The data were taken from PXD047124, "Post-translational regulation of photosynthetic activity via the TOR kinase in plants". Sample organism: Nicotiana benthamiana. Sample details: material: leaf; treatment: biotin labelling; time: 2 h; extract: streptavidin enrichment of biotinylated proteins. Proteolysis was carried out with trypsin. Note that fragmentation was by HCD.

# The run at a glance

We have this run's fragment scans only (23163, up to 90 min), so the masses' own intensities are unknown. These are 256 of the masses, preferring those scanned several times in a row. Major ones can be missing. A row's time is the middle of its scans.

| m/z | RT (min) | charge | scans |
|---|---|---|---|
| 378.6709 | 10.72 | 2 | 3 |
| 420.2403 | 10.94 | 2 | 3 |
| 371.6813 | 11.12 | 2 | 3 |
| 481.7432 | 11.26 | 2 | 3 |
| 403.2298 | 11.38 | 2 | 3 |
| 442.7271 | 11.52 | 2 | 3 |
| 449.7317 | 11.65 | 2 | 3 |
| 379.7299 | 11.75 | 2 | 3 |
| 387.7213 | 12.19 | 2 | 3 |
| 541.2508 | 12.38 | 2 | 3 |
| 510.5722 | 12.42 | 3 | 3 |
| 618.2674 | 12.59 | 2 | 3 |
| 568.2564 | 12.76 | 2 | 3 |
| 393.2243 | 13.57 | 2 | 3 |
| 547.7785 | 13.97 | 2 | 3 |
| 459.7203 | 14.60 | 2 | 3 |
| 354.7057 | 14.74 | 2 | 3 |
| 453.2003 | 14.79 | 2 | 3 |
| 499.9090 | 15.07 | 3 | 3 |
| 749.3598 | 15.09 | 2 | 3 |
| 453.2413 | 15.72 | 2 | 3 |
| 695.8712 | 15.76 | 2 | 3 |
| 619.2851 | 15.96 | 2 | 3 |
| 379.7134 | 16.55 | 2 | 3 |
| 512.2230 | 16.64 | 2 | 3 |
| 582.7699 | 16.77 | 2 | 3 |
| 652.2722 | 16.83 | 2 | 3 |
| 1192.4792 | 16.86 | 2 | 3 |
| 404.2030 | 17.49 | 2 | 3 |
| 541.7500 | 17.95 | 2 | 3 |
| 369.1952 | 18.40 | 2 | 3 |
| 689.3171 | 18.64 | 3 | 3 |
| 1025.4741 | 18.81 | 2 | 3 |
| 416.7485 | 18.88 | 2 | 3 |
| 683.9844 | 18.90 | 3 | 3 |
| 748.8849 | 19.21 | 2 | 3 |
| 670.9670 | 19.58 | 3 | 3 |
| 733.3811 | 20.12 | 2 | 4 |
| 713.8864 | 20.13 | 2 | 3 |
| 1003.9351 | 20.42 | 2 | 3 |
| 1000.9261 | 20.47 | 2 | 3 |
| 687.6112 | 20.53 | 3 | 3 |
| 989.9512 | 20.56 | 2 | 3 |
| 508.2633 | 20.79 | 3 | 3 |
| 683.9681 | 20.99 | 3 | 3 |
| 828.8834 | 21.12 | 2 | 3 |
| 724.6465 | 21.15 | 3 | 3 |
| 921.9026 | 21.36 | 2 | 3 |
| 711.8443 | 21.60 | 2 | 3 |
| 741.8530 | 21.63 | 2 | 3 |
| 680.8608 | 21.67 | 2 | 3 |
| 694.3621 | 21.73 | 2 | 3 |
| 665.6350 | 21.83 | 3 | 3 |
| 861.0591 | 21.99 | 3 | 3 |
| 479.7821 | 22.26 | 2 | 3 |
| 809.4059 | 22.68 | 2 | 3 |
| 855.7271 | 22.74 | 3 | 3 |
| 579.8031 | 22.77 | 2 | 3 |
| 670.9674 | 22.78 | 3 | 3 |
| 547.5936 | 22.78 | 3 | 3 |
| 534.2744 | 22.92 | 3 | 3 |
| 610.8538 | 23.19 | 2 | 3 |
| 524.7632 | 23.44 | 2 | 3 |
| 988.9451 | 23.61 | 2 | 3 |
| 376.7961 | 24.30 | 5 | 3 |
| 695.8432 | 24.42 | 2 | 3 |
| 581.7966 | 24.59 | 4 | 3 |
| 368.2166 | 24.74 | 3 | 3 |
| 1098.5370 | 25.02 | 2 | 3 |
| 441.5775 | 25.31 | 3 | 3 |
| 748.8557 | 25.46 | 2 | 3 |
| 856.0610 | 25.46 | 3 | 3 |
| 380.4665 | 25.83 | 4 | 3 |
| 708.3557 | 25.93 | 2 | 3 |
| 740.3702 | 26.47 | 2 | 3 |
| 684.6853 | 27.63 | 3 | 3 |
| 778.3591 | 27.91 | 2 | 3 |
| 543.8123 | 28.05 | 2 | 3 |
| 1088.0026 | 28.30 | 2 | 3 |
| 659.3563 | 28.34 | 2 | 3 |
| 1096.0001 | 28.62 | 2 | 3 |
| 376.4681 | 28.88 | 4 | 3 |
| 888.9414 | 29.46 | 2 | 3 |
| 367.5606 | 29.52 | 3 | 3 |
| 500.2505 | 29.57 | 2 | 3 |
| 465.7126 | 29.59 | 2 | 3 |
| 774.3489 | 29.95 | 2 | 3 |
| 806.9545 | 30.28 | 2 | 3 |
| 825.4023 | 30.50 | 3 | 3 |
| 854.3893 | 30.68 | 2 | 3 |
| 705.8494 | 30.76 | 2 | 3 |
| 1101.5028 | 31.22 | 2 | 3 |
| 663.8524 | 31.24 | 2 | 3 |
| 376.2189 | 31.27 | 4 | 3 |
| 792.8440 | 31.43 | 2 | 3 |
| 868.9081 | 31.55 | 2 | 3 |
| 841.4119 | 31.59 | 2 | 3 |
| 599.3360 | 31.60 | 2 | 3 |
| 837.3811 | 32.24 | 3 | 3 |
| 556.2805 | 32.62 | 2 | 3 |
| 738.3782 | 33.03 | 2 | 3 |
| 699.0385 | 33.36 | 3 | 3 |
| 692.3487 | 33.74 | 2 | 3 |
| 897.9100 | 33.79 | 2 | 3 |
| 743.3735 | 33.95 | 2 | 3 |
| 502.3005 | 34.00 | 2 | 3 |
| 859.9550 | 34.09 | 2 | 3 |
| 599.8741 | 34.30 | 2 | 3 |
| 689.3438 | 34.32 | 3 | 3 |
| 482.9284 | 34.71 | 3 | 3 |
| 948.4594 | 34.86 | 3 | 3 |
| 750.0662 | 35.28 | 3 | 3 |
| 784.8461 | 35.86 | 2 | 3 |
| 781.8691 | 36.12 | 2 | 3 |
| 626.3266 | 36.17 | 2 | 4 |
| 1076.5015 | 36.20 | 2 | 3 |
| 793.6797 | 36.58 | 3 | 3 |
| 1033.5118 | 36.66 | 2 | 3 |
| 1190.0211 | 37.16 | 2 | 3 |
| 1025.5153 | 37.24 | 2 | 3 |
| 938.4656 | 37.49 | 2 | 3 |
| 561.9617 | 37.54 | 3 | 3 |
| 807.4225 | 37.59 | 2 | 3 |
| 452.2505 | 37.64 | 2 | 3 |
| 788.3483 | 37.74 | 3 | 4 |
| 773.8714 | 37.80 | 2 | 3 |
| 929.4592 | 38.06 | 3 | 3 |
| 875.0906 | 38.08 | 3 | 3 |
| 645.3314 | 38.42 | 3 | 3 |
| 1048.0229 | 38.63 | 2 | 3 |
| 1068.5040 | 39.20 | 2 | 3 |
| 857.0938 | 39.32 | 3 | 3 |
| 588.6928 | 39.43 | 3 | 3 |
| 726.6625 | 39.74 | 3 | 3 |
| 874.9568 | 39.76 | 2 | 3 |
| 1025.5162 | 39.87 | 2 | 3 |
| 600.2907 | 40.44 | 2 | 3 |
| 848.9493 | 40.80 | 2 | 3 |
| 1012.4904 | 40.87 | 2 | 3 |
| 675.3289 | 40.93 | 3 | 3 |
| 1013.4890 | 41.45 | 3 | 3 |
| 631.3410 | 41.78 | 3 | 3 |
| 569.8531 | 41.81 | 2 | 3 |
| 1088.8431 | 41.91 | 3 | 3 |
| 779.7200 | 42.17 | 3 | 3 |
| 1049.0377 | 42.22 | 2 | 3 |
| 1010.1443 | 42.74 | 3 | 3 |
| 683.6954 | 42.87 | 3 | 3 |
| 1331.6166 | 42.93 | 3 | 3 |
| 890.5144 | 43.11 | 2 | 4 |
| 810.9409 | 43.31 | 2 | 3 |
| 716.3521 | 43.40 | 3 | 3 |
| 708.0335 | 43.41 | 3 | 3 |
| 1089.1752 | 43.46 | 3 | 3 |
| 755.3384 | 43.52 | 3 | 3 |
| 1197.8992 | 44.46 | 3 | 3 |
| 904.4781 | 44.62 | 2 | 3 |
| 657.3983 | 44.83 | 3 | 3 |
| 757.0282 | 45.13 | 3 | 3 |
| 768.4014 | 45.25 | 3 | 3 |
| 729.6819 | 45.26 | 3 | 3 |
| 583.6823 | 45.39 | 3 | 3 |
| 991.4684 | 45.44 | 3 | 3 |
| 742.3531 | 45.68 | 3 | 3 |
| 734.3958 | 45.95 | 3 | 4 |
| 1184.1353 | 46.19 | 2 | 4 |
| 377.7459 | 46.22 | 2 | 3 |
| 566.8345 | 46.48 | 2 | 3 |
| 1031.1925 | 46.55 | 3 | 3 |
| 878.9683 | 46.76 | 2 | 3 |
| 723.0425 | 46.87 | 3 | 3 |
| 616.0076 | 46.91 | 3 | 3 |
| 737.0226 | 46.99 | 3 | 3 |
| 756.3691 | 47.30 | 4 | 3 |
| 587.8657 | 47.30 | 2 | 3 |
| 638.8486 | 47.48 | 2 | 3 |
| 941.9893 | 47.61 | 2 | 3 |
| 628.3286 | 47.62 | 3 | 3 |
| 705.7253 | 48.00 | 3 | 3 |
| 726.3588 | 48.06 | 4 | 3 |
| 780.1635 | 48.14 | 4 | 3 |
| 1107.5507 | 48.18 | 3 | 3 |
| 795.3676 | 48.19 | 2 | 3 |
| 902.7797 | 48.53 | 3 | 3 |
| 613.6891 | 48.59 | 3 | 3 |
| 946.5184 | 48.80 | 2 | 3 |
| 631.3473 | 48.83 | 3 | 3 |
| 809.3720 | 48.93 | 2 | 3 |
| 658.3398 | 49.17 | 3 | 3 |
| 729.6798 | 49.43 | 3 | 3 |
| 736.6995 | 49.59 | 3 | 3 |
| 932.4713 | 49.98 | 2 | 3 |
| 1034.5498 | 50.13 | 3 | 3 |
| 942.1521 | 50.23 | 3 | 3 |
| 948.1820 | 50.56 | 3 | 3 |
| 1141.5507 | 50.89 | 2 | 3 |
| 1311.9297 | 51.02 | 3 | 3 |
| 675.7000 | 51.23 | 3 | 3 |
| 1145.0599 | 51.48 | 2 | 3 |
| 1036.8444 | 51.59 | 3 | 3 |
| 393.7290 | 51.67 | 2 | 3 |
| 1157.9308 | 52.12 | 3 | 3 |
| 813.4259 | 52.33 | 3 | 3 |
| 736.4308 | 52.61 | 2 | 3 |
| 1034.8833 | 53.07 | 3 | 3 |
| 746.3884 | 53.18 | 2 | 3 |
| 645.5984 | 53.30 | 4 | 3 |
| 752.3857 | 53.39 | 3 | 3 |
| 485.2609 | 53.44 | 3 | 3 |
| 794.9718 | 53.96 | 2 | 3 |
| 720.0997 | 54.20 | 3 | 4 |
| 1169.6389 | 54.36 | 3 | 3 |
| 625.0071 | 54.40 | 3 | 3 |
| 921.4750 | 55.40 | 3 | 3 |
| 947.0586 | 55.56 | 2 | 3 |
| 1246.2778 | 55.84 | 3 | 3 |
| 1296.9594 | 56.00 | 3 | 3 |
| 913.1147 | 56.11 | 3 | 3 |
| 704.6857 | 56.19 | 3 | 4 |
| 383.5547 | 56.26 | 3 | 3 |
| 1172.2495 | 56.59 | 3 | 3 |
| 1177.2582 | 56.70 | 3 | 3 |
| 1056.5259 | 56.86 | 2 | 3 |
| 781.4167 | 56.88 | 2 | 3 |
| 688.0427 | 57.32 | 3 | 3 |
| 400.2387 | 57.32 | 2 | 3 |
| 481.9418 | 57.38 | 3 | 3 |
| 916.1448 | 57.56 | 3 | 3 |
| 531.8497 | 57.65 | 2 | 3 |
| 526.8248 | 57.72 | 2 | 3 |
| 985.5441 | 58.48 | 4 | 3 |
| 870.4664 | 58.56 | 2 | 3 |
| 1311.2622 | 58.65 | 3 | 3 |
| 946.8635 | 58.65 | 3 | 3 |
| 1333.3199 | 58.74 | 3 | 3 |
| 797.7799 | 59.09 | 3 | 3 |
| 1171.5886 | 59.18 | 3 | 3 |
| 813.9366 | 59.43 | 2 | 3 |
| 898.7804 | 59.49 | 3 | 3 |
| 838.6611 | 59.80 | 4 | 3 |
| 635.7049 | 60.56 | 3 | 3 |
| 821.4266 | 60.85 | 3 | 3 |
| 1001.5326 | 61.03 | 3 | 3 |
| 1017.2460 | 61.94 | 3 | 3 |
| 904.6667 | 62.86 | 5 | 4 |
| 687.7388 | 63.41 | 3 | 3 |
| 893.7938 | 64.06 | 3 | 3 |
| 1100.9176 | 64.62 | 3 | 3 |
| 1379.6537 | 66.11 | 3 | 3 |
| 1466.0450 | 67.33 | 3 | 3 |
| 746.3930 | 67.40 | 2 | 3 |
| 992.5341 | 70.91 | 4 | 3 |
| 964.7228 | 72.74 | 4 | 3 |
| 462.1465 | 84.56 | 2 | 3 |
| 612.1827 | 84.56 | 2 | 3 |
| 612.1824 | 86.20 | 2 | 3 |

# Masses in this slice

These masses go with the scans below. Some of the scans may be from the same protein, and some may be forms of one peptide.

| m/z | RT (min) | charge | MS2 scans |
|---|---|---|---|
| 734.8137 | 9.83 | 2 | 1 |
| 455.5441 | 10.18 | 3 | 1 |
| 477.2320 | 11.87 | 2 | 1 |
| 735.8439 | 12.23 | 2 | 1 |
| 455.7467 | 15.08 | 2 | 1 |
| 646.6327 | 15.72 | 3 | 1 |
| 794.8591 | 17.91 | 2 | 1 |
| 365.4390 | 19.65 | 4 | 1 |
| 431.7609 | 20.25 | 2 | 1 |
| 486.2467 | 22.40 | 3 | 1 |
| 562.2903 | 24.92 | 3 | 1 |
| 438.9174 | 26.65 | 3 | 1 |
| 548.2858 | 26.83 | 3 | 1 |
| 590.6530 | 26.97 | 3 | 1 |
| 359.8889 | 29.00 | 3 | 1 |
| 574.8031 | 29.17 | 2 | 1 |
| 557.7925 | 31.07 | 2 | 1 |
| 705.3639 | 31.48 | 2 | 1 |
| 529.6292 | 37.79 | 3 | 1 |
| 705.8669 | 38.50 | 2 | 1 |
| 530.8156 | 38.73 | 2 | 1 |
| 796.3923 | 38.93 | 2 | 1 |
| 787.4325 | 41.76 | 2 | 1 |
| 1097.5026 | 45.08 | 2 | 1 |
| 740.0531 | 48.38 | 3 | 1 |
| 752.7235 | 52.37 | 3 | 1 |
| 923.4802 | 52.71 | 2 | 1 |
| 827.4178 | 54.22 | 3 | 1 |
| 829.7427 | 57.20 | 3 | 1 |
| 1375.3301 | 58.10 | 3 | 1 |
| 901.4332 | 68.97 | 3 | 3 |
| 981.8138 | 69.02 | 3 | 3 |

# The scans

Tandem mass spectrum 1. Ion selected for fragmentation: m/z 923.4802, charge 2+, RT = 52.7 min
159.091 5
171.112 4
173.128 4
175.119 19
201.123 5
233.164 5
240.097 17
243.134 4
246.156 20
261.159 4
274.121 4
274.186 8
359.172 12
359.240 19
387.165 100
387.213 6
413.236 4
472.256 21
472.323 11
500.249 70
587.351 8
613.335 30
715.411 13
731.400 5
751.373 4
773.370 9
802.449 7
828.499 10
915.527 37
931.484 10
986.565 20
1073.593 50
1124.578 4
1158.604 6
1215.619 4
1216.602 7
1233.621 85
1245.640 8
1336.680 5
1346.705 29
Fragment matches:
- b3, 387.165
- y11, 1233.621
- b4, 500.249
- y10, 1073.593
- y8, 915.527
- b5, 613.335
- y12, 1346.705
- a4, 472.256
- y2, 246.156
- y9, 986.565
- y1, 175.119
- y3, 359.240
- b2, 240.097
- y6, 715.411
- a3, 359.172
- y4, 472.323
- y7, 828.499
- b6, 773.370
- y5, 587.351
- y11-NH3, 1216.602
- SL internal, 201.123
- FL-CO internal, 233.164
- DIIA internal, 413.236
- y11-H2O, 1215.619
- FL internal, 261.159
- LC[Carbamidomethyl] internal, 274.121
- SL-CO internal, 173.128
First choice: [Gln->pyro-Glu]-QQFLLC[Carbamidomethyl]SASLQDIIAR
Conf.: 0.99

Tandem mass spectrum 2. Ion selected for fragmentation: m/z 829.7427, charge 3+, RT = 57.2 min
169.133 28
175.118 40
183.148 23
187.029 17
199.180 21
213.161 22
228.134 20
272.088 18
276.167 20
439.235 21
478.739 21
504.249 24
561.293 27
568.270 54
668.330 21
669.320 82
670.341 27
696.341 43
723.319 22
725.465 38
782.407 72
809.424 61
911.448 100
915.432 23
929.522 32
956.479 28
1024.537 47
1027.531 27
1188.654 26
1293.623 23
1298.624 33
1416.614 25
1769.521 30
Fragment matches:
- y7, 911.448
- y5, 669.320
- y6, 782.407
- b7, 809.424
- y4, 568.270
- y8, 1024.537
- b6, 696.341
- y1, 175.118
- b12-H2O, 1298.624
- b8, 956.479
- b9, 1027.531
- y8-NH3++, 504.249
- a2, 183.148
- y3, 439.235
- y2, 276.167
First choice: LPDC[Carbamidomethyl]PIIFASDSFLELTEYTR
Conf.: 0.99

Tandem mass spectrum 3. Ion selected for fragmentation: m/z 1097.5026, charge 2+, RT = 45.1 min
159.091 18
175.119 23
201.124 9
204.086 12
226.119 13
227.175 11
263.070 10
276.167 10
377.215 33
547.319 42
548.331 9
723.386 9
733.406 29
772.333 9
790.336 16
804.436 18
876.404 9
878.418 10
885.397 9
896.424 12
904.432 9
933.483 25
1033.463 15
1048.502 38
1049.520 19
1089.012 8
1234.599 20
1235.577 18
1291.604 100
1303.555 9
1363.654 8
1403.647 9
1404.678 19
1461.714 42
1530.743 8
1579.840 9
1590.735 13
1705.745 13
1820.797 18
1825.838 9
Fragment matches:
- y11, 1291.604
- y5, 547.319
- y13, 1461.714
- y9, 1048.502
- y3, 377.215
- y6, 733.406
- y8, 933.483
- y1, 175.119
- y10, 1234.599
- y12, 1404.678
- y7, 804.436
- y16, 1820.797
- W immonium, 159.091
- b7, 790.336
- y14, 1590.735
- b2, 227.175
- y2, 276.167
- M[Oxidation]D internal, 263.070
- b8-H2O, 885.397
- precursor-NH3++, 1089.012
First choice: LLM[Oxidation]DDEGLGWDEAWGITTR
Conf.: 0.90

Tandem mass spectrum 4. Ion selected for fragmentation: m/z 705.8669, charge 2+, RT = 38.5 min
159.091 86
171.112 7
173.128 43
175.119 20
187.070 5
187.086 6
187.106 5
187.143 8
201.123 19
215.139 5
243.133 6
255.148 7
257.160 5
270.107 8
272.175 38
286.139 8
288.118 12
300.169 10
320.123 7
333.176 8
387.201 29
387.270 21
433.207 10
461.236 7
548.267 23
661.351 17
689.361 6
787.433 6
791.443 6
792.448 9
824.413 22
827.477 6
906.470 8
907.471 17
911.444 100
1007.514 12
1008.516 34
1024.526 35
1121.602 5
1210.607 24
Fragment matches:
- y8, 911.444
- W immonium, 159.091
- a2, 173.128
- IW-CO internal, 272.175
- y9, 1024.526
- b3, 387.201
- y10, 1210.607
- y5, 548.267
- y7, 824.413
- b2, 201.123
- y6, 661.351
- IW internal, 300.169
- y3, 333.176
- y4, 461.236
- AD internal, 187.070
First choice: SIWISYLSQADK
Conf.: 0.99

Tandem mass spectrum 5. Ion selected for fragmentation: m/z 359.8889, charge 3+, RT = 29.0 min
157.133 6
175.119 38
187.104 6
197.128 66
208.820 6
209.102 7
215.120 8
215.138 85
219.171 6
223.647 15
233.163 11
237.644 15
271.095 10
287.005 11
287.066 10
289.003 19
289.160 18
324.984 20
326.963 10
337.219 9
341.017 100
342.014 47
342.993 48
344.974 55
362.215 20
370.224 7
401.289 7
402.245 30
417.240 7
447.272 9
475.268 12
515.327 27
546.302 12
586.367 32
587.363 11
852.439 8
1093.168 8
Fragment matches:
- y1, 175.119
- y5, 586.367
- y3, 402.245
- y4, 515.327
- y6++, 362.215
- y2, 289.160
- b4-H2O++, 237.644
- b5-NH3, 546.302
- b4-NH3, 475.268
- b3-H2O, 337.219
First choice: QLIHALLNR
Conf.: 0.99

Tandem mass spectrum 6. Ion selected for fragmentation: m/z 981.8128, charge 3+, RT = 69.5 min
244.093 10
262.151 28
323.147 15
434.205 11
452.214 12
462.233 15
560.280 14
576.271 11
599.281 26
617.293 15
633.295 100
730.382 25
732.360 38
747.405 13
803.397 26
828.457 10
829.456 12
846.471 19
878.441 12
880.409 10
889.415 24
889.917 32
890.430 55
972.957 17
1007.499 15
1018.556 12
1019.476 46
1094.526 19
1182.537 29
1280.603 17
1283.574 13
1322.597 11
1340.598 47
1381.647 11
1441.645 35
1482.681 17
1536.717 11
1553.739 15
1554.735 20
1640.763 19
Fragment matches: nothing assigned
First choice: no confident match

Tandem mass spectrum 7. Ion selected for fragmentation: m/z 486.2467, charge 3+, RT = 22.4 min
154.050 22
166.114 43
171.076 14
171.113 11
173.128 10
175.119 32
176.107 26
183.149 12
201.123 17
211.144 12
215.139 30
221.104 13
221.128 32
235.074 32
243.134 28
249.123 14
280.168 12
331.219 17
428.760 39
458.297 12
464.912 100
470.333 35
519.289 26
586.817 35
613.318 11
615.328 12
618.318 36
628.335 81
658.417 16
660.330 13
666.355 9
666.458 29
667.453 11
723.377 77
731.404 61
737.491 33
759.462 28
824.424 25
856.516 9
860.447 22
Fragment matches:
- precursor-CH4SO+++, 464.912
- y10-CH4SO++, 628.335
- y2++, 166.114
- y9++, 586.817
- y1, 175.119
- y2, 331.219
- b2-CH4SO, 221.104
- y10++, 660.330
- y4++, 280.168
First choice: HM[Oxidation]EIIEEIDRR
Conf.: 0.90

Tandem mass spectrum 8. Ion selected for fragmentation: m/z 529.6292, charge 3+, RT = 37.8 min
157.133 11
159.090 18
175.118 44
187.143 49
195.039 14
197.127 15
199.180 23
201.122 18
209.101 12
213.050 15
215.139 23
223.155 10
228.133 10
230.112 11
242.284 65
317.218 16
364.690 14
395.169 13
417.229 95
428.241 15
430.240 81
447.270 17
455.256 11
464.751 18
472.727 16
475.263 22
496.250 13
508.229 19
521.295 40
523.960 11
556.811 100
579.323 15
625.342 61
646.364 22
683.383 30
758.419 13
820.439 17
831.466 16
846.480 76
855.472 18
Fragment matches:
- y10++, 556.811
- y11+++, 417.229
- y4, 430.240
- y11++, 625.342
- y1, 175.118
- y9++, 521.295
- b4, 475.263
- y8++, 464.751
- a4, 447.270
- b10++, 579.323
- a2, 197.127
First choice: [Gln->pyro-Glu]-QLIHALLNRDPASR
Conf.: 0.90

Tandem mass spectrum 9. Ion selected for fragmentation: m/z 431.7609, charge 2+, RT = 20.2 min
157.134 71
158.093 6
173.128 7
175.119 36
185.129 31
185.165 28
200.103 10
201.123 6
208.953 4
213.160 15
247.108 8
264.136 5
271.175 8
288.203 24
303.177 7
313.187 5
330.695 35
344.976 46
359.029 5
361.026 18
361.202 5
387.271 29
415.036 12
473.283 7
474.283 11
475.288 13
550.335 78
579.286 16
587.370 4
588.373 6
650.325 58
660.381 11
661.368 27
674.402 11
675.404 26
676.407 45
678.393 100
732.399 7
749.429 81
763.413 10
Fragment matches:
- y5, 678.393
- y6, 749.429
- y4, 550.335
- a2, 157.134
- y1, 175.119
- b2, 185.129
- y3, 387.271
- VL-CO internal, 185.165
- y5-NH3, 661.368
- y2, 288.203
- VL internal, 213.160
- AQ internal, 200.103
- y2-NH3, 271.175
- y6-NH3, 732.399
- y1-NH3, 158.093
- b3, 313.187
First choice: LAQYVLR
Conf.: 0.99

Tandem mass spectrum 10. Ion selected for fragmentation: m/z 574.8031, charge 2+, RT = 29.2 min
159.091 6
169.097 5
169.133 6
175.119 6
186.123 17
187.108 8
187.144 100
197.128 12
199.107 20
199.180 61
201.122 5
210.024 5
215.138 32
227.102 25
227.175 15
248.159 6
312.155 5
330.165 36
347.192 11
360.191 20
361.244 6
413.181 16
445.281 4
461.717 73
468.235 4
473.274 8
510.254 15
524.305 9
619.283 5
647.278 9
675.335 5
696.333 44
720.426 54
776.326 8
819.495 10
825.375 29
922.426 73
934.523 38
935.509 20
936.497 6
Fragment matches:
- y7, 922.426
- y7++, 461.717
- a2, 199.180
- y5, 696.333
- y3-NH3, 330.165
- y6, 825.375
- PE internal, 227.102
- PE-CO internal, 199.107
- PEW internal, 413.181
- y4, 510.254
- b2, 227.175
- y3, 347.192
- PEWYA internal, 647.278
- PEWYAE internal, 776.326
- W immonium, 159.091
First choice: LLPEWYAEK
Conf.: 0.99
Probable co-eluting peptide: TLDVPVYITK, 2+, precursor 574.83. Ions: b2 215.138, y2 248.159, y3 361.244, y4 524.305, y6 720.426, y7 819.495, y8 934.523

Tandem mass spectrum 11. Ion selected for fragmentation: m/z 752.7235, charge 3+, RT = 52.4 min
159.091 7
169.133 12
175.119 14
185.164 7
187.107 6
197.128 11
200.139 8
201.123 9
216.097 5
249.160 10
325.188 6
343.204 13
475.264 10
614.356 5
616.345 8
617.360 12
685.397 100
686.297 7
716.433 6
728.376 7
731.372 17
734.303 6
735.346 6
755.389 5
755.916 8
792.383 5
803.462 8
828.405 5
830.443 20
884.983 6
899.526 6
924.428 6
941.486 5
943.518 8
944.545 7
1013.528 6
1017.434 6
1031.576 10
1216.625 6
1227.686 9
Fragment matches:
- y6, 685.397
- y1, 175.119
- y6++, 343.204
- a2, 249.160
- y4, 475.264
- LS internal, 201.123
- y11, 1216.625
- PLN internal, 325.188
- y8, 899.526
- VS internal, 187.107
- b8, 941.486
- b7, 828.405
First choice: YLSFLM[Oxidation]GLVDSDTLPLNVSR
Conf.: 0.90
Probable co-eluting peptide: M[Oxidation]PTFFETFPVVLVDGDGIVR, 3+, precursor 752.39. Ions: y6 616.345, y7 731.372, y8 830.443, y9 943.518

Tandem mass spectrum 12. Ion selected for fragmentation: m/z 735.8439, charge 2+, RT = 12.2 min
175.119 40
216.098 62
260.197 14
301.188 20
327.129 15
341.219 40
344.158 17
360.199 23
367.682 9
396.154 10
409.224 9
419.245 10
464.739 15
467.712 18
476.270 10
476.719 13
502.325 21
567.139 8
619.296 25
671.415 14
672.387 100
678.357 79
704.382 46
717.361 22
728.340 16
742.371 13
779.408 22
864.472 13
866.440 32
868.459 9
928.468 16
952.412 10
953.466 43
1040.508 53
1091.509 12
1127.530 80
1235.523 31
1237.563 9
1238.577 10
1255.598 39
Fragment matches:
- y11, 1127.530
- y6, 678.357
- b2, 216.098
- y10, 1040.508
- y9, 953.466
- y1, 175.119
- y12, 1255.598
- y8, 866.440
- y12-H2O++, 619.296
- y7, 779.408
- b3, 344.158
- b3-NH3, 327.129
- y12-NH3, 1238.577
- y3, 409.224
First choice: SQQSSSSTPATYAR
Conf.: 0.99

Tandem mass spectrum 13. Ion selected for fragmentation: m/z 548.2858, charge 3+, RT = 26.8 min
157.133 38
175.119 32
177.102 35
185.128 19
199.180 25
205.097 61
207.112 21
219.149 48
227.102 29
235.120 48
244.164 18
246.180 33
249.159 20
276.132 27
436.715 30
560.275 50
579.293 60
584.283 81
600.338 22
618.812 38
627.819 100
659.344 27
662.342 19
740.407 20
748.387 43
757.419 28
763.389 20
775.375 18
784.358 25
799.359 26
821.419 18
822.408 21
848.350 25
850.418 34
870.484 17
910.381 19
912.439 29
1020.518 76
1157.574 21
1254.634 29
Fragment matches:
- y12++, 627.819
- y10, 1020.518
- b2, 205.097
- y11++, 579.293
- PH internal, 235.120
- y15++, 748.387
- y12-H2O++, 618.812
- AI-CO internal, 157.133
- a2, 177.102
- y8, 850.418
- y2, 246.180
- y12, 1254.634
- b3, 276.132
- y11, 1157.574
- y7, 763.389
- AI internal, 185.128
- y6, 662.342
First choice: FGAIPHGLSTDSDVVK
Conf.: 0.99

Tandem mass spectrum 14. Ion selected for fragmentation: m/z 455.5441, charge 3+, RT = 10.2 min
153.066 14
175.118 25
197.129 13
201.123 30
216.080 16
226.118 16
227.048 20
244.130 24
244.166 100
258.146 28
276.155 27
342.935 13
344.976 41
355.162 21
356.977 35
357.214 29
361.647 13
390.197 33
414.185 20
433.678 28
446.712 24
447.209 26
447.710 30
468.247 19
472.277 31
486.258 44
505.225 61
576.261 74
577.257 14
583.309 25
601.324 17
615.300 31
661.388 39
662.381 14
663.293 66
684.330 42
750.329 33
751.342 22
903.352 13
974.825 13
Fragment matches:
- y5, 576.261
- y6, 663.293
- y4, 505.225
- b4, 486.258
- b6-H2O, 684.330
- y3, 390.197
- y7, 750.329
- b5, 615.300
- b3, 357.214
- y2-H2O, 258.146
- y2, 276.155
- b2, 244.130
- b4-H2O, 468.247
- b2-H2O, 226.118
First choice: KDIEESSADNEK
Conf.: 0.99

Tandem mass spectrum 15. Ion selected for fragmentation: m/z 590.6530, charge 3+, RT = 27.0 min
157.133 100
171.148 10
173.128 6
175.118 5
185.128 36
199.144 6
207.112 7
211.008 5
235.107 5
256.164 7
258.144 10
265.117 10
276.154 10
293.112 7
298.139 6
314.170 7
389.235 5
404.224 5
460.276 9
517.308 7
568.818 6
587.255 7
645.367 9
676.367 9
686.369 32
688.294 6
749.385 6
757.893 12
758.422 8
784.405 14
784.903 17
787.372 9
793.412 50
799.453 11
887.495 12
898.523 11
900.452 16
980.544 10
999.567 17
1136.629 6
Fragment matches:
- a2, 157.133
- y14++, 793.412
- b2, 185.128
- y6, 686.369
- y9, 999.567
- y14-NH3++, 784.903
- y14-H2O++, 784.405
- y13++, 757.893
- y7, 799.453
- y8, 898.523
- YT internal, 265.117
- y2-H2O, 258.144
- y2, 276.154
- y12++, 676.367
- y4, 460.276
- AY-CO internal, 207.112
- EAL internal, 314.170
- b3, 256.164
- y10, 1136.629
- y10++, 568.818
- PEA internal, 298.139
- y13-NH3++, 749.385
- y3, 389.235
- AY internal, 235.107
First choice: AIAYTNHTVLPEALEK
Conf.: 0.99
Probable co-eluting peptide: YEELQITAGR, 2+, precursor 590.30. Ions: y1 175.118, b2 293.112, y4 404.224, y5 517.308, y6 645.367, y8 887.495

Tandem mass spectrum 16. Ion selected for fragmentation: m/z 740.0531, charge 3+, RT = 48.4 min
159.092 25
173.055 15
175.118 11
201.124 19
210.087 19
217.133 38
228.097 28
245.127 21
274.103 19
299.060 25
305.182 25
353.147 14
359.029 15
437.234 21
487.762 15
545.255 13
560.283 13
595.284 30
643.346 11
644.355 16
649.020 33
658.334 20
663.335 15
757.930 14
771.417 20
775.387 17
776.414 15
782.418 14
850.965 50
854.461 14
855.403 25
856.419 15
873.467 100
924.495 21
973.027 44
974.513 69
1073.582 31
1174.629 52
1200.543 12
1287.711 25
Fragment matches:
- y8, 873.467
- y9, 974.513
- y11, 1174.629
- y15++, 850.965
- y17++, 973.027
- PF-CO internal, 217.133
- y17+++, 649.020
- y10, 1073.582
- y12, 1287.711
- y3, 305.182
- W immonium, 159.092
- y16++, 924.495
- y8++, 437.234
- PF internal, 245.127
- PFWNLL internal, 771.417
- PFWNL internal, 658.334
- b3, 274.103
- TV internal, 201.124
- y12++, 644.355
- y6, 663.335
- y9++, 487.762
- y7, 776.414
- b2, 173.055
- y14++, 757.930
- b4-H2O, 353.147
First choice: N[Deamidated]GTPFWNLLTVTPIKDDTGK
Conf.: 0.98

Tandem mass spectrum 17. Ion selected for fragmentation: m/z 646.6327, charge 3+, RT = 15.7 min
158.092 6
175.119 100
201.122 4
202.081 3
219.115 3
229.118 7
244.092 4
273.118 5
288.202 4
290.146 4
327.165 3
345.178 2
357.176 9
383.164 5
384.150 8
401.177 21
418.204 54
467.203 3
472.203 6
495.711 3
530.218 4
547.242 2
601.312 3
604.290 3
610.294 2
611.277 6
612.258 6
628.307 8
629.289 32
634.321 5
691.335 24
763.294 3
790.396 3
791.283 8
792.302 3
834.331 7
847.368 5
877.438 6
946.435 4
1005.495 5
Fragment matches:
- y8, 691.335
- b8, 834.331
- y10, 877.438
- y7, 634.321
- y12, 1005.495
- b7, 763.294
- y9, 790.396
- a2, 219.115
First choice: M[Oxidation]VGESNEAVGASVGGGTSGQK
Conf.: 0.90

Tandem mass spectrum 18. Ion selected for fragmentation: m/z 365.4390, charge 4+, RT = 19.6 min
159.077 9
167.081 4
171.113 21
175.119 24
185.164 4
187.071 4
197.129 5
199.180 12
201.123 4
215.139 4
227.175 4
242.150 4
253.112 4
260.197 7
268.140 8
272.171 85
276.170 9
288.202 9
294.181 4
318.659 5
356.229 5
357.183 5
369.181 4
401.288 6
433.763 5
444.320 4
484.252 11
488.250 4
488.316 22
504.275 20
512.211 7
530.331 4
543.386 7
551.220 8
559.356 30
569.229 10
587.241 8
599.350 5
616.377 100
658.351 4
Fragment matches:
- y2, 272.171
- y1, 175.119
- y4, 484.252
- b5-H2O, 569.229
- b5, 587.241
- b2-H2O, 268.140
- b4-H2O, 512.211
- b8++, 488.250
First choice: EREDGLFKPDPR
Conf.: 0.90

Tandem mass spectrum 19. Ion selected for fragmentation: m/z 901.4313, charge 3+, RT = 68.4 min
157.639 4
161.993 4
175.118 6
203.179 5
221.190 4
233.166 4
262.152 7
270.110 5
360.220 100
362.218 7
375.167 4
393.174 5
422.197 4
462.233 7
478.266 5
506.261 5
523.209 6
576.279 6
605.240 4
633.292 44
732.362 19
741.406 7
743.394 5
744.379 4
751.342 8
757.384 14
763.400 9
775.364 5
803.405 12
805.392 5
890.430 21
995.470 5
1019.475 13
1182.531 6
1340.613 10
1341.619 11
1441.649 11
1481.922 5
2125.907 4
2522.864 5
Fragment matches: nothing assigned
First choice: unassigned

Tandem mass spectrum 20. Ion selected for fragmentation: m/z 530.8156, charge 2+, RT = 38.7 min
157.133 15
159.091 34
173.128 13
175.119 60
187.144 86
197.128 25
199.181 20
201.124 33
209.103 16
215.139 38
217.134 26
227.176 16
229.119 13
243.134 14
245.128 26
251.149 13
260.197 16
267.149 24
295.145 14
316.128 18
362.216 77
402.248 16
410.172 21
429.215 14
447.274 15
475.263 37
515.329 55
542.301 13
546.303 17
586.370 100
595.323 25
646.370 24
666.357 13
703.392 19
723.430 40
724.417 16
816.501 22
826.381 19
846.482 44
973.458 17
Compared with scan 5, the neutral mass is about 17.03 Da lighter. Shared peaks include scan 5's y1, y3, y4, y5 and y6++.
Fragment matches:
- y5, 586.370
- y6++, 362.216
- y1, 175.119
- y4, 515.329
- y6, 723.430
- b4, 475.263
- a2, 197.128
- b5, 546.303
- y3, 402.248
- a4, 447.274
First choice: [Gln->pyro-Glu]-QLIHALLNR
Conf.: 0.99

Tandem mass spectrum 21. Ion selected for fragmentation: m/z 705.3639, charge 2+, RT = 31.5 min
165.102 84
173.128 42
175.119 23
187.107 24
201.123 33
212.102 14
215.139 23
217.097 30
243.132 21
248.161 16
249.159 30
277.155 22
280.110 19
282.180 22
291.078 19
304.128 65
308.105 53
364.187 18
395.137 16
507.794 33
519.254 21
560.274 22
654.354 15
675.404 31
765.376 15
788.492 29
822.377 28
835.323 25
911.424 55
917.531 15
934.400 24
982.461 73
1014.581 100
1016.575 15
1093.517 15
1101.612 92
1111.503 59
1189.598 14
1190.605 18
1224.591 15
Fragment matches:
- y9, 1014.581
- y10, 1101.612
- b2, 308.105
- y9++, 507.794
- y6, 675.404
- y7, 788.492
- a2, 280.110
- b3, 395.137
- y2, 248.161
- y8, 917.531
First choice: FC[Carbamidomethyl]SPELSNIITK picked at isotope +1
Conf.: 0.99

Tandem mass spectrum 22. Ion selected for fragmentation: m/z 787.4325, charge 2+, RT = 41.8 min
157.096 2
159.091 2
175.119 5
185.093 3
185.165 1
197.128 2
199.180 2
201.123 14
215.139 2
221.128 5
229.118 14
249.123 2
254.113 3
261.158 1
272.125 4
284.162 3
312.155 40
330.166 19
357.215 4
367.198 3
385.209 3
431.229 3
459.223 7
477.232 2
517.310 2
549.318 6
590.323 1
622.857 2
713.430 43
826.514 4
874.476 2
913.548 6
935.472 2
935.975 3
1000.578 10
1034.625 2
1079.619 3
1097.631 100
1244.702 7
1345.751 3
Fragment matches:
- y11, 1097.631
- y7, 713.430
- b3-H2O, 312.155
- b3, 330.166
- b2, 229.118
- a2, 201.123
- y10, 1000.578
- y12, 1244.702
- b4-H2O, 459.223
- y9, 913.548
- y11++, 549.318
- y1, 175.119
- TF-CO internal, 221.128
- y8, 826.514
- y7++, 357.215
- PSS internal, 272.125
- PS internal, 185.093
- PSS-H2O internal, 254.113
- y13, 1345.751
- PVS internal, 284.162
- PSSI internal, 385.209
- y11-H2O, 1079.619
- y12++, 622.857
- LT internal, 215.139
- TF internal, 249.123
- PV internal, 197.128
- y5, 517.310
- PS-CO internal, 157.096
- b4, 477.232
First choice: DLTFPSSIPVSLAAR
Conf.: 0.99

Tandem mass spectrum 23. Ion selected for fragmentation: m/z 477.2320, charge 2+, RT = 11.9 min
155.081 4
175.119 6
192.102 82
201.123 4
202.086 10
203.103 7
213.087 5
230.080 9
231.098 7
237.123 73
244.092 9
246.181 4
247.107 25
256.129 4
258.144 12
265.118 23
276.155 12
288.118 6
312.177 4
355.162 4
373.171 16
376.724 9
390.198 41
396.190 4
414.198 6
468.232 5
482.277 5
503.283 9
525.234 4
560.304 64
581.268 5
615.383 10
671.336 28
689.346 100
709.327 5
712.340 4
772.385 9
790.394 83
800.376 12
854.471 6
Fragment matches:
- y6, 689.346
- y7, 790.394
- a2, 237.123
- y5, 560.304
- y3, 390.198
- y6-H2O, 671.336
- b2-H2O, 247.107
- b2, 265.118
- y3-NH3, 373.171
- y2, 276.155
- y2-H2O, 258.144
- NE internal, 244.092
- y7-H2O, 772.385
- y4, 503.283
- TE internal, 231.098
- TE-CO internal, 203.103
- TEG internal, 288.118
- EGIN internal, 414.198
- TE-H2O internal, 213.087
First choice: YTEGINEK
Conf.: 0.99

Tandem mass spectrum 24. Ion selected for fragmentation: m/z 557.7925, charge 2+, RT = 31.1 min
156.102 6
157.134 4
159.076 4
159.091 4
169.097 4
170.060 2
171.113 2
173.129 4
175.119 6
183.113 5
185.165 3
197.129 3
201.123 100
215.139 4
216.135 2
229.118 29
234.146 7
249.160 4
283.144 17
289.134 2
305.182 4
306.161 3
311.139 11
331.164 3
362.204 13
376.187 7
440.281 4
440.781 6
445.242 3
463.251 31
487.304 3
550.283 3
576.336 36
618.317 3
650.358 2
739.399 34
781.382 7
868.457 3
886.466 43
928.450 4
Fragment matches:
- a2, 201.123
- y8, 886.466
- y6, 576.336
- y7, 739.399
- y5, 463.251
- b2, 229.118
- FY-CO internal, 283.144
- y4, 362.204
- FY internal, 311.139
- b3, 376.187
- y2, 234.146
- y3, 305.182
- IT internal, 215.139
- TG internal, 159.076
- y8-H2O, 868.457
- y5-H2O, 445.242
- IT-H2O internal, 197.129
- y2-H2O, 216.135
First choice: DIFYITGASK
Conf.: 0.99

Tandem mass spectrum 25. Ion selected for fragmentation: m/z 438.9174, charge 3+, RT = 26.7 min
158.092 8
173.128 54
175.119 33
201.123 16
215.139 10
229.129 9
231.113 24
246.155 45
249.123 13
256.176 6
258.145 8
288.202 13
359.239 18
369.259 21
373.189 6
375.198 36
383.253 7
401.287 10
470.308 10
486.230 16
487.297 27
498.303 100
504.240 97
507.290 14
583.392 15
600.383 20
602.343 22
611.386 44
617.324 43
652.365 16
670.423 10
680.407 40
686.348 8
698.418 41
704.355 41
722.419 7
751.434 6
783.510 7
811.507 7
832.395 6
Fragment matches:
- b4, 498.303
- y4, 504.240
- LS-CO internal, 173.128
- y2, 246.155
- b5, 611.386
- y5, 617.324
- y6, 704.355
- b6, 698.418
- b6-H2O, 680.407
- y3, 375.198
- y1, 175.119
- b3, 369.259
- y4-H2O, 486.230
- LS internal, 201.123
- a5, 583.392
- a6, 670.423
- a4, 470.308
- y2-NH3, 229.129
- y1-NH3, 158.092
- y6-H2O, 686.348
- a7, 783.510
- b7, 811.507
- b2, 256.176
First choice: RVLELSLEEAR
Conf.: 0.99

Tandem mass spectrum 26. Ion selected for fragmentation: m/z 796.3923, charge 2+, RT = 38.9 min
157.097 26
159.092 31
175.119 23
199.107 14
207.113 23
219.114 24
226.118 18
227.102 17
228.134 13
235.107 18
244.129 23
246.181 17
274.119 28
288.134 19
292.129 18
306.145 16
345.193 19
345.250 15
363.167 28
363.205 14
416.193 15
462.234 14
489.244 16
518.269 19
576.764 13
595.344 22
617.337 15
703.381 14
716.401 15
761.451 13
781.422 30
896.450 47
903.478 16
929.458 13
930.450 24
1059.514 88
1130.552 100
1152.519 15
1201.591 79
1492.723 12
Fragment matches:
- y9, 1130.552
- y8, 1059.514
- y10, 1201.591
- y7, 896.450
- W immonium, 159.092
- y6, 781.422
- WS internal, 274.119
- GSFA internal, 363.167
- b2, 157.097
- FA internal, 219.114
- SF-CO internal, 207.113
- b3, 244.129
- y5, 595.344
- SFA-H2O internal, 288.134
- SF internal, 235.107
- b3-H2O, 226.118
- GSF internal, 292.129
- y2, 246.181
- SFA internal, 306.145
- y3, 345.250
- b5, 462.234
- y13, 1492.723
First choice: VGSFAAYDWSYVVK
Conf.: 0.99

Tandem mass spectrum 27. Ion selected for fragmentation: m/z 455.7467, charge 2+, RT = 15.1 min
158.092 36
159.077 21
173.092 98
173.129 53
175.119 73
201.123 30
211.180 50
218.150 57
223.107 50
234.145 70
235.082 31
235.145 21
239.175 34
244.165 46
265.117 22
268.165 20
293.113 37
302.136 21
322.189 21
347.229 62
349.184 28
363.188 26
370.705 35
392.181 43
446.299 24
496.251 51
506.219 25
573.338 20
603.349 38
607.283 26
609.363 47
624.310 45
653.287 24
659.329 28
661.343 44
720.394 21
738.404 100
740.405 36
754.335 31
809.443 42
Fragment matches:
- y6, 738.404
- b2, 173.092
- y2, 234.145
- y3, 347.229
- y5, 609.363
- EYV internal, 392.181
- y7, 809.443
- y4, 446.299
- y6-H2O, 720.394
- b3, 302.136
First choice: TAEYVISK
Conf.: 0.99

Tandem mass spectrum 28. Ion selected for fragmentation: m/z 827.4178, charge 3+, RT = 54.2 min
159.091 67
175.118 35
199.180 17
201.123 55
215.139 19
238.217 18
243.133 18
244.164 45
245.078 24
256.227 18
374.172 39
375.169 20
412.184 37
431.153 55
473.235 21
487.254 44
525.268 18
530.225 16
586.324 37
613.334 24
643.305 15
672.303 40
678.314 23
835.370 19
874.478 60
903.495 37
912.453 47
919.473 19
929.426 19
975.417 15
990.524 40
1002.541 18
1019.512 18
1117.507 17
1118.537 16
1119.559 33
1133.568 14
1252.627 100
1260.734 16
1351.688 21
Fragment matches:
- y2, 244.164
- y9-NH3++, 487.254
- y9, 990.524
- b6, 672.303
- b4, 412.184
- y8, 903.495
- y5, 586.324
- y10, 1119.559
- y4, 473.235
- b7, 835.370
- b5, 525.268
- b10-H2O, 1117.507
First choice: [Gln->pyro-Glu]-QTAQLM[Oxidation]YQTALLESGFLLNDPK
Conf.: 0.90

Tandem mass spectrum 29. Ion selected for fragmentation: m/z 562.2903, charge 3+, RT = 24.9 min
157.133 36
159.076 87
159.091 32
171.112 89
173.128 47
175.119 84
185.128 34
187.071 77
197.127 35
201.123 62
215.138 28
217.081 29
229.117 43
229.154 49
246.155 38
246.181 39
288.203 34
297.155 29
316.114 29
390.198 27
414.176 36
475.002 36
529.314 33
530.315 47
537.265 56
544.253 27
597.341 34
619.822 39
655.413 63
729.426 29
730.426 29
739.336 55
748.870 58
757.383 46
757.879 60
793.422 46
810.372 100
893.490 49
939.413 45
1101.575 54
Fragment matches:
- b2, 171.112
- y6, 655.413
- y13++, 757.879
- y13-H2O++, 748.870
- y10, 1101.575
- y2-NH3, 229.154
- y11++, 619.822
- y2, 246.181
- EFH internal, 414.176
- PQA internal, 297.155
First choice: GIEFHTEESPQAIVK
Conf.: 0.90

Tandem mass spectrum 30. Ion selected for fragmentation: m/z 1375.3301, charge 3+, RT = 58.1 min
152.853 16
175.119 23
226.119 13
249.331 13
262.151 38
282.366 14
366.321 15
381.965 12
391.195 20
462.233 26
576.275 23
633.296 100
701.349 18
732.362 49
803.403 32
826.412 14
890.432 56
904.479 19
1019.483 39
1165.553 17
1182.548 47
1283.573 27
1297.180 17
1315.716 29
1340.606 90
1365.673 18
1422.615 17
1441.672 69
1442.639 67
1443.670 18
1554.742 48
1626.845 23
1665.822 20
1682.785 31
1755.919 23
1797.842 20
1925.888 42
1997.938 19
Fragment matches: nothing assigned
First choice: no reliable match

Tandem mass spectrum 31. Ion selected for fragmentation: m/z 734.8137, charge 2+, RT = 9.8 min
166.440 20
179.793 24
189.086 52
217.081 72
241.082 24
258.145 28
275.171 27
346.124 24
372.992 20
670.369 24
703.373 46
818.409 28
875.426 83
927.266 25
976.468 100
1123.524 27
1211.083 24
Fragment matches:
- y9, 976.468
- y8, 875.426
- b2, 217.081
- a2, 189.086
- y6, 703.373
- y2-NH3, 258.145
- y7, 818.409
- y2, 275.171
- b3, 346.124
First choice: SEEM[Oxidation]TGDNTNVQK
Conf.: 0.99

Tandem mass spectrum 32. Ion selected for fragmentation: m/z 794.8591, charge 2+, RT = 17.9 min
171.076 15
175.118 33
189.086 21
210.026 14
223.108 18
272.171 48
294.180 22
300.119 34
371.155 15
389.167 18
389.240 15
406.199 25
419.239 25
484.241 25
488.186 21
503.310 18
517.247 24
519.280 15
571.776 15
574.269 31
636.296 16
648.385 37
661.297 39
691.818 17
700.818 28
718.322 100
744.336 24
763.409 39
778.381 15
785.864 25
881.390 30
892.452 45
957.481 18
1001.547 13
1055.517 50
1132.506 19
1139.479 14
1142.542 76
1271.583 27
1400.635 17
Fragment matches:
- y9, 1142.542
- y8, 1055.517
- y2, 272.171
- y7, 892.452
- y6, 763.409
- y5, 648.385
- b3-H2O, 300.119
- y1, 175.118
- y11++, 700.818
- y10, 1271.583
- y3, 419.239
- y12++, 744.336
- b2, 189.086
- y11-H2O++, 691.818
- y11, 1400.635
- y10++, 636.296
- b2-H2O, 171.076
- y9++, 571.776
First choice: TSEESYEDTKFPR
Conf.: 0.99
Probable co-eluting peptide: GGGGGGYGSGGSSYGSGGGSYGSGGGGGGGR, 3+, precursor 795.32. Ions: y7 517.247, y8 574.269, y9 661.297, y10 718.322, y11 881.390, y15 1139.479

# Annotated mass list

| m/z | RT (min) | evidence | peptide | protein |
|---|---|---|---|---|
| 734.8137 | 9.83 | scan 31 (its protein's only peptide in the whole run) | SEEM[Oxidation]TGDNTNVQK | ABC-type xenobiotic transporter (A0A1U7X896) (rests on one peptide) |
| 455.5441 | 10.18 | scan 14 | KDIEESSADNEK | Endoplasmin homolog (A0A1U7XKW4) |
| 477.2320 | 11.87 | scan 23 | YTEGINEK | Phototropin-2-like isoform X1 (A0AC58TBF2) |
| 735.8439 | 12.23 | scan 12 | SQQSSSSTPATYAR | NADH dehydrogenase [ubiquinone] iron-sulfur protein 7, mitochondrial (A0A1U7XCG1) |
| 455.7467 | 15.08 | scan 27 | TAEYVISK | NADH dehydrogenase [ubiquinone] iron-sulfur protein 7, mitochondrial (A0A1U7XCG1) |
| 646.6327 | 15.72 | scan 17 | M[Oxidation]VGESNEAVGASVGGGTSGQK | ATP-dependent Clp protease ATP-binding subunit clpA homolog CD4B, chloroplastic-like (A0A1U7W5K1) |
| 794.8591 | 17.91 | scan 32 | TSEESYEDTKFPR | Phototropin-2-like isoform X1 (A0AC58TBF2) |
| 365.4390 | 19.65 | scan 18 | EREDGLFKPDPR | Alpha-1,4 glucan phosphorylase (A0A1U7VA08) |
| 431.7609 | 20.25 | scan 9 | LAQYVLR | Alpha-1,4 glucan phosphorylase (A0A1U7VA08) |
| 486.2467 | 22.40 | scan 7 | HM[Oxidation]EIIEEIDRR | Alpha-1,4 glucan phosphorylase (A0A1U7VA08) |
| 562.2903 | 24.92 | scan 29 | GIEFHTEESPQAIVK | GOR |
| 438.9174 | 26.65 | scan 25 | RVLELSLEEAR | ATP-dependent Clp protease ATP-binding subunit clpA homolog CD4B, chloroplastic-like (A0A1U7W5K1) |
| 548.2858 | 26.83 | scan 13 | FGAIPHGLSTDSDVVK | Endoplasmin homolog (A0A1U7XKW4) |
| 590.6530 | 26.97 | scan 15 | AIAYTNHTVLPEALEK | Alpha-1,4 glucan phosphorylase (A0A1U7VA08) |
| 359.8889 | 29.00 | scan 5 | QLIHALLNR | Phototropin-2-like isoform X1 (A0AC58TBF2) |
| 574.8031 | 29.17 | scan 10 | LLPEWYAEK | monodehydroascorbate reductase (NADH) (A0A1S3YUT4) |
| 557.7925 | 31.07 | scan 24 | DIFYITGASK | Endoplasmin homolog (A0A1U7XKW4) |
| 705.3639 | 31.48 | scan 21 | FC[Carbamidomethyl]SPELSNIITK picked at isotope +1 | Alpha-1,4 glucan phosphorylase (A0A1U7VA08) |
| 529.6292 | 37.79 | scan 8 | [Gln->pyro-Glu]-QLIHALLNRDPASR | a variant or close relative of Phototropin-2-like isoform X1 (A0AC58TBF2) |
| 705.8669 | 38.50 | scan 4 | SIWISYLSQADK | CAT-1 |
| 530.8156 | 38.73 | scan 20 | [Gln->pyro-Glu]-QLIHALLNR | Phototropin-2-like isoform X1 (A0AC58TBF2) |
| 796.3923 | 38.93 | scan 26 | VGSFAAYDWSYVVK | Receptor-like protein 4 (A0A1S4DNF7) |
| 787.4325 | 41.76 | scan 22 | DLTFPSSIPVSLAAR | Phototropin-2-like isoform X1 (A0AC58TBF2) |
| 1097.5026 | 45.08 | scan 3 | LLM[Oxidation]DDEGLGWDEAWGITTR | a variant or close relative of Alpha-1,4 glucan phosphorylase (A0A1U7VA08) |
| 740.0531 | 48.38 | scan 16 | N[Deamidated]GTPFWNLLTVTPIKDDTGK | Phototropin-2-like isoform X1 (A0AC58TBF2) |
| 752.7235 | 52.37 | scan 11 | YLSFLM[Oxidation]GLVDSDTLPLNVSR | Endoplasmin homolog (A0A1U7XKW4) |
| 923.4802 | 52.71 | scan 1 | [Gln->pyro-Glu]-QQFLLC[Carbamidomethyl]SASLQDIIAR | Alpha-1,4 glucan phosphorylase (A0A1U7VA08) |
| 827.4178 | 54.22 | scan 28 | [Gln->pyro-Glu]-QTAQLM[Oxidation]YQTALLESGFLLNDPK | Endoplasmin homolog (A0A1U7XKW4) |
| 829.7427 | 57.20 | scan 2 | LPDC[Carbamidomethyl]PIIFASDSFLELTEYTR | Phototropin-2-like isoform X1 (A0AC58TBF2) |
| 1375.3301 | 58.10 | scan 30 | unknown | - |
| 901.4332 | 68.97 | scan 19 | unknown | - |
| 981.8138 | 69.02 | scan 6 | unknown | - |

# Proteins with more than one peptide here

- Scans 1, 3, 7, 9, 15, 18 and 21: 7 peptides of Alpha-1,4 glucan phosphorylase (LOC104215145, A0A1U7VA08, Nicotiana sylvestris) or of its close relatives.
- Scans 2, 5, 8, 16, 20, 22, 23 and 32: 7 peptides of Phototropin-2-like isoform X1 (LOC107764484, A0AC58TBF2, Nicotiana tabacum) or of its close relatives.
- Scans 11, 13, 14, 24 and 28: 5 peptides of Endoplasmin homolog (LOC104238753, A0A1U7XKW4, Nicotiana sylvestris). These scans cover residues 47-62, 439-458, 499-510, 570-579 and 738-759 of its 811 residues.
- Scans 12 and 27: 2 peptides of NADH dehydrogenase [ubiquinone] iron-sulfur protein 7, mitochondrial (LOC104232598, A0A1U7XCG1, Nicotiana sylvestris). These scans cover residues 30-43 and 58-65 of its 212 residues.
- Scans 17 and 25: 2 peptides of ATP-dependent Clp protease ATP-binding subunit clpA homolog CD4B, chloroplastic-like (LOC104220376, A0A1U7W5K1, Nicotiana sylvestris). These scans cover residues 176-186 and 231-251 of its 923 residues.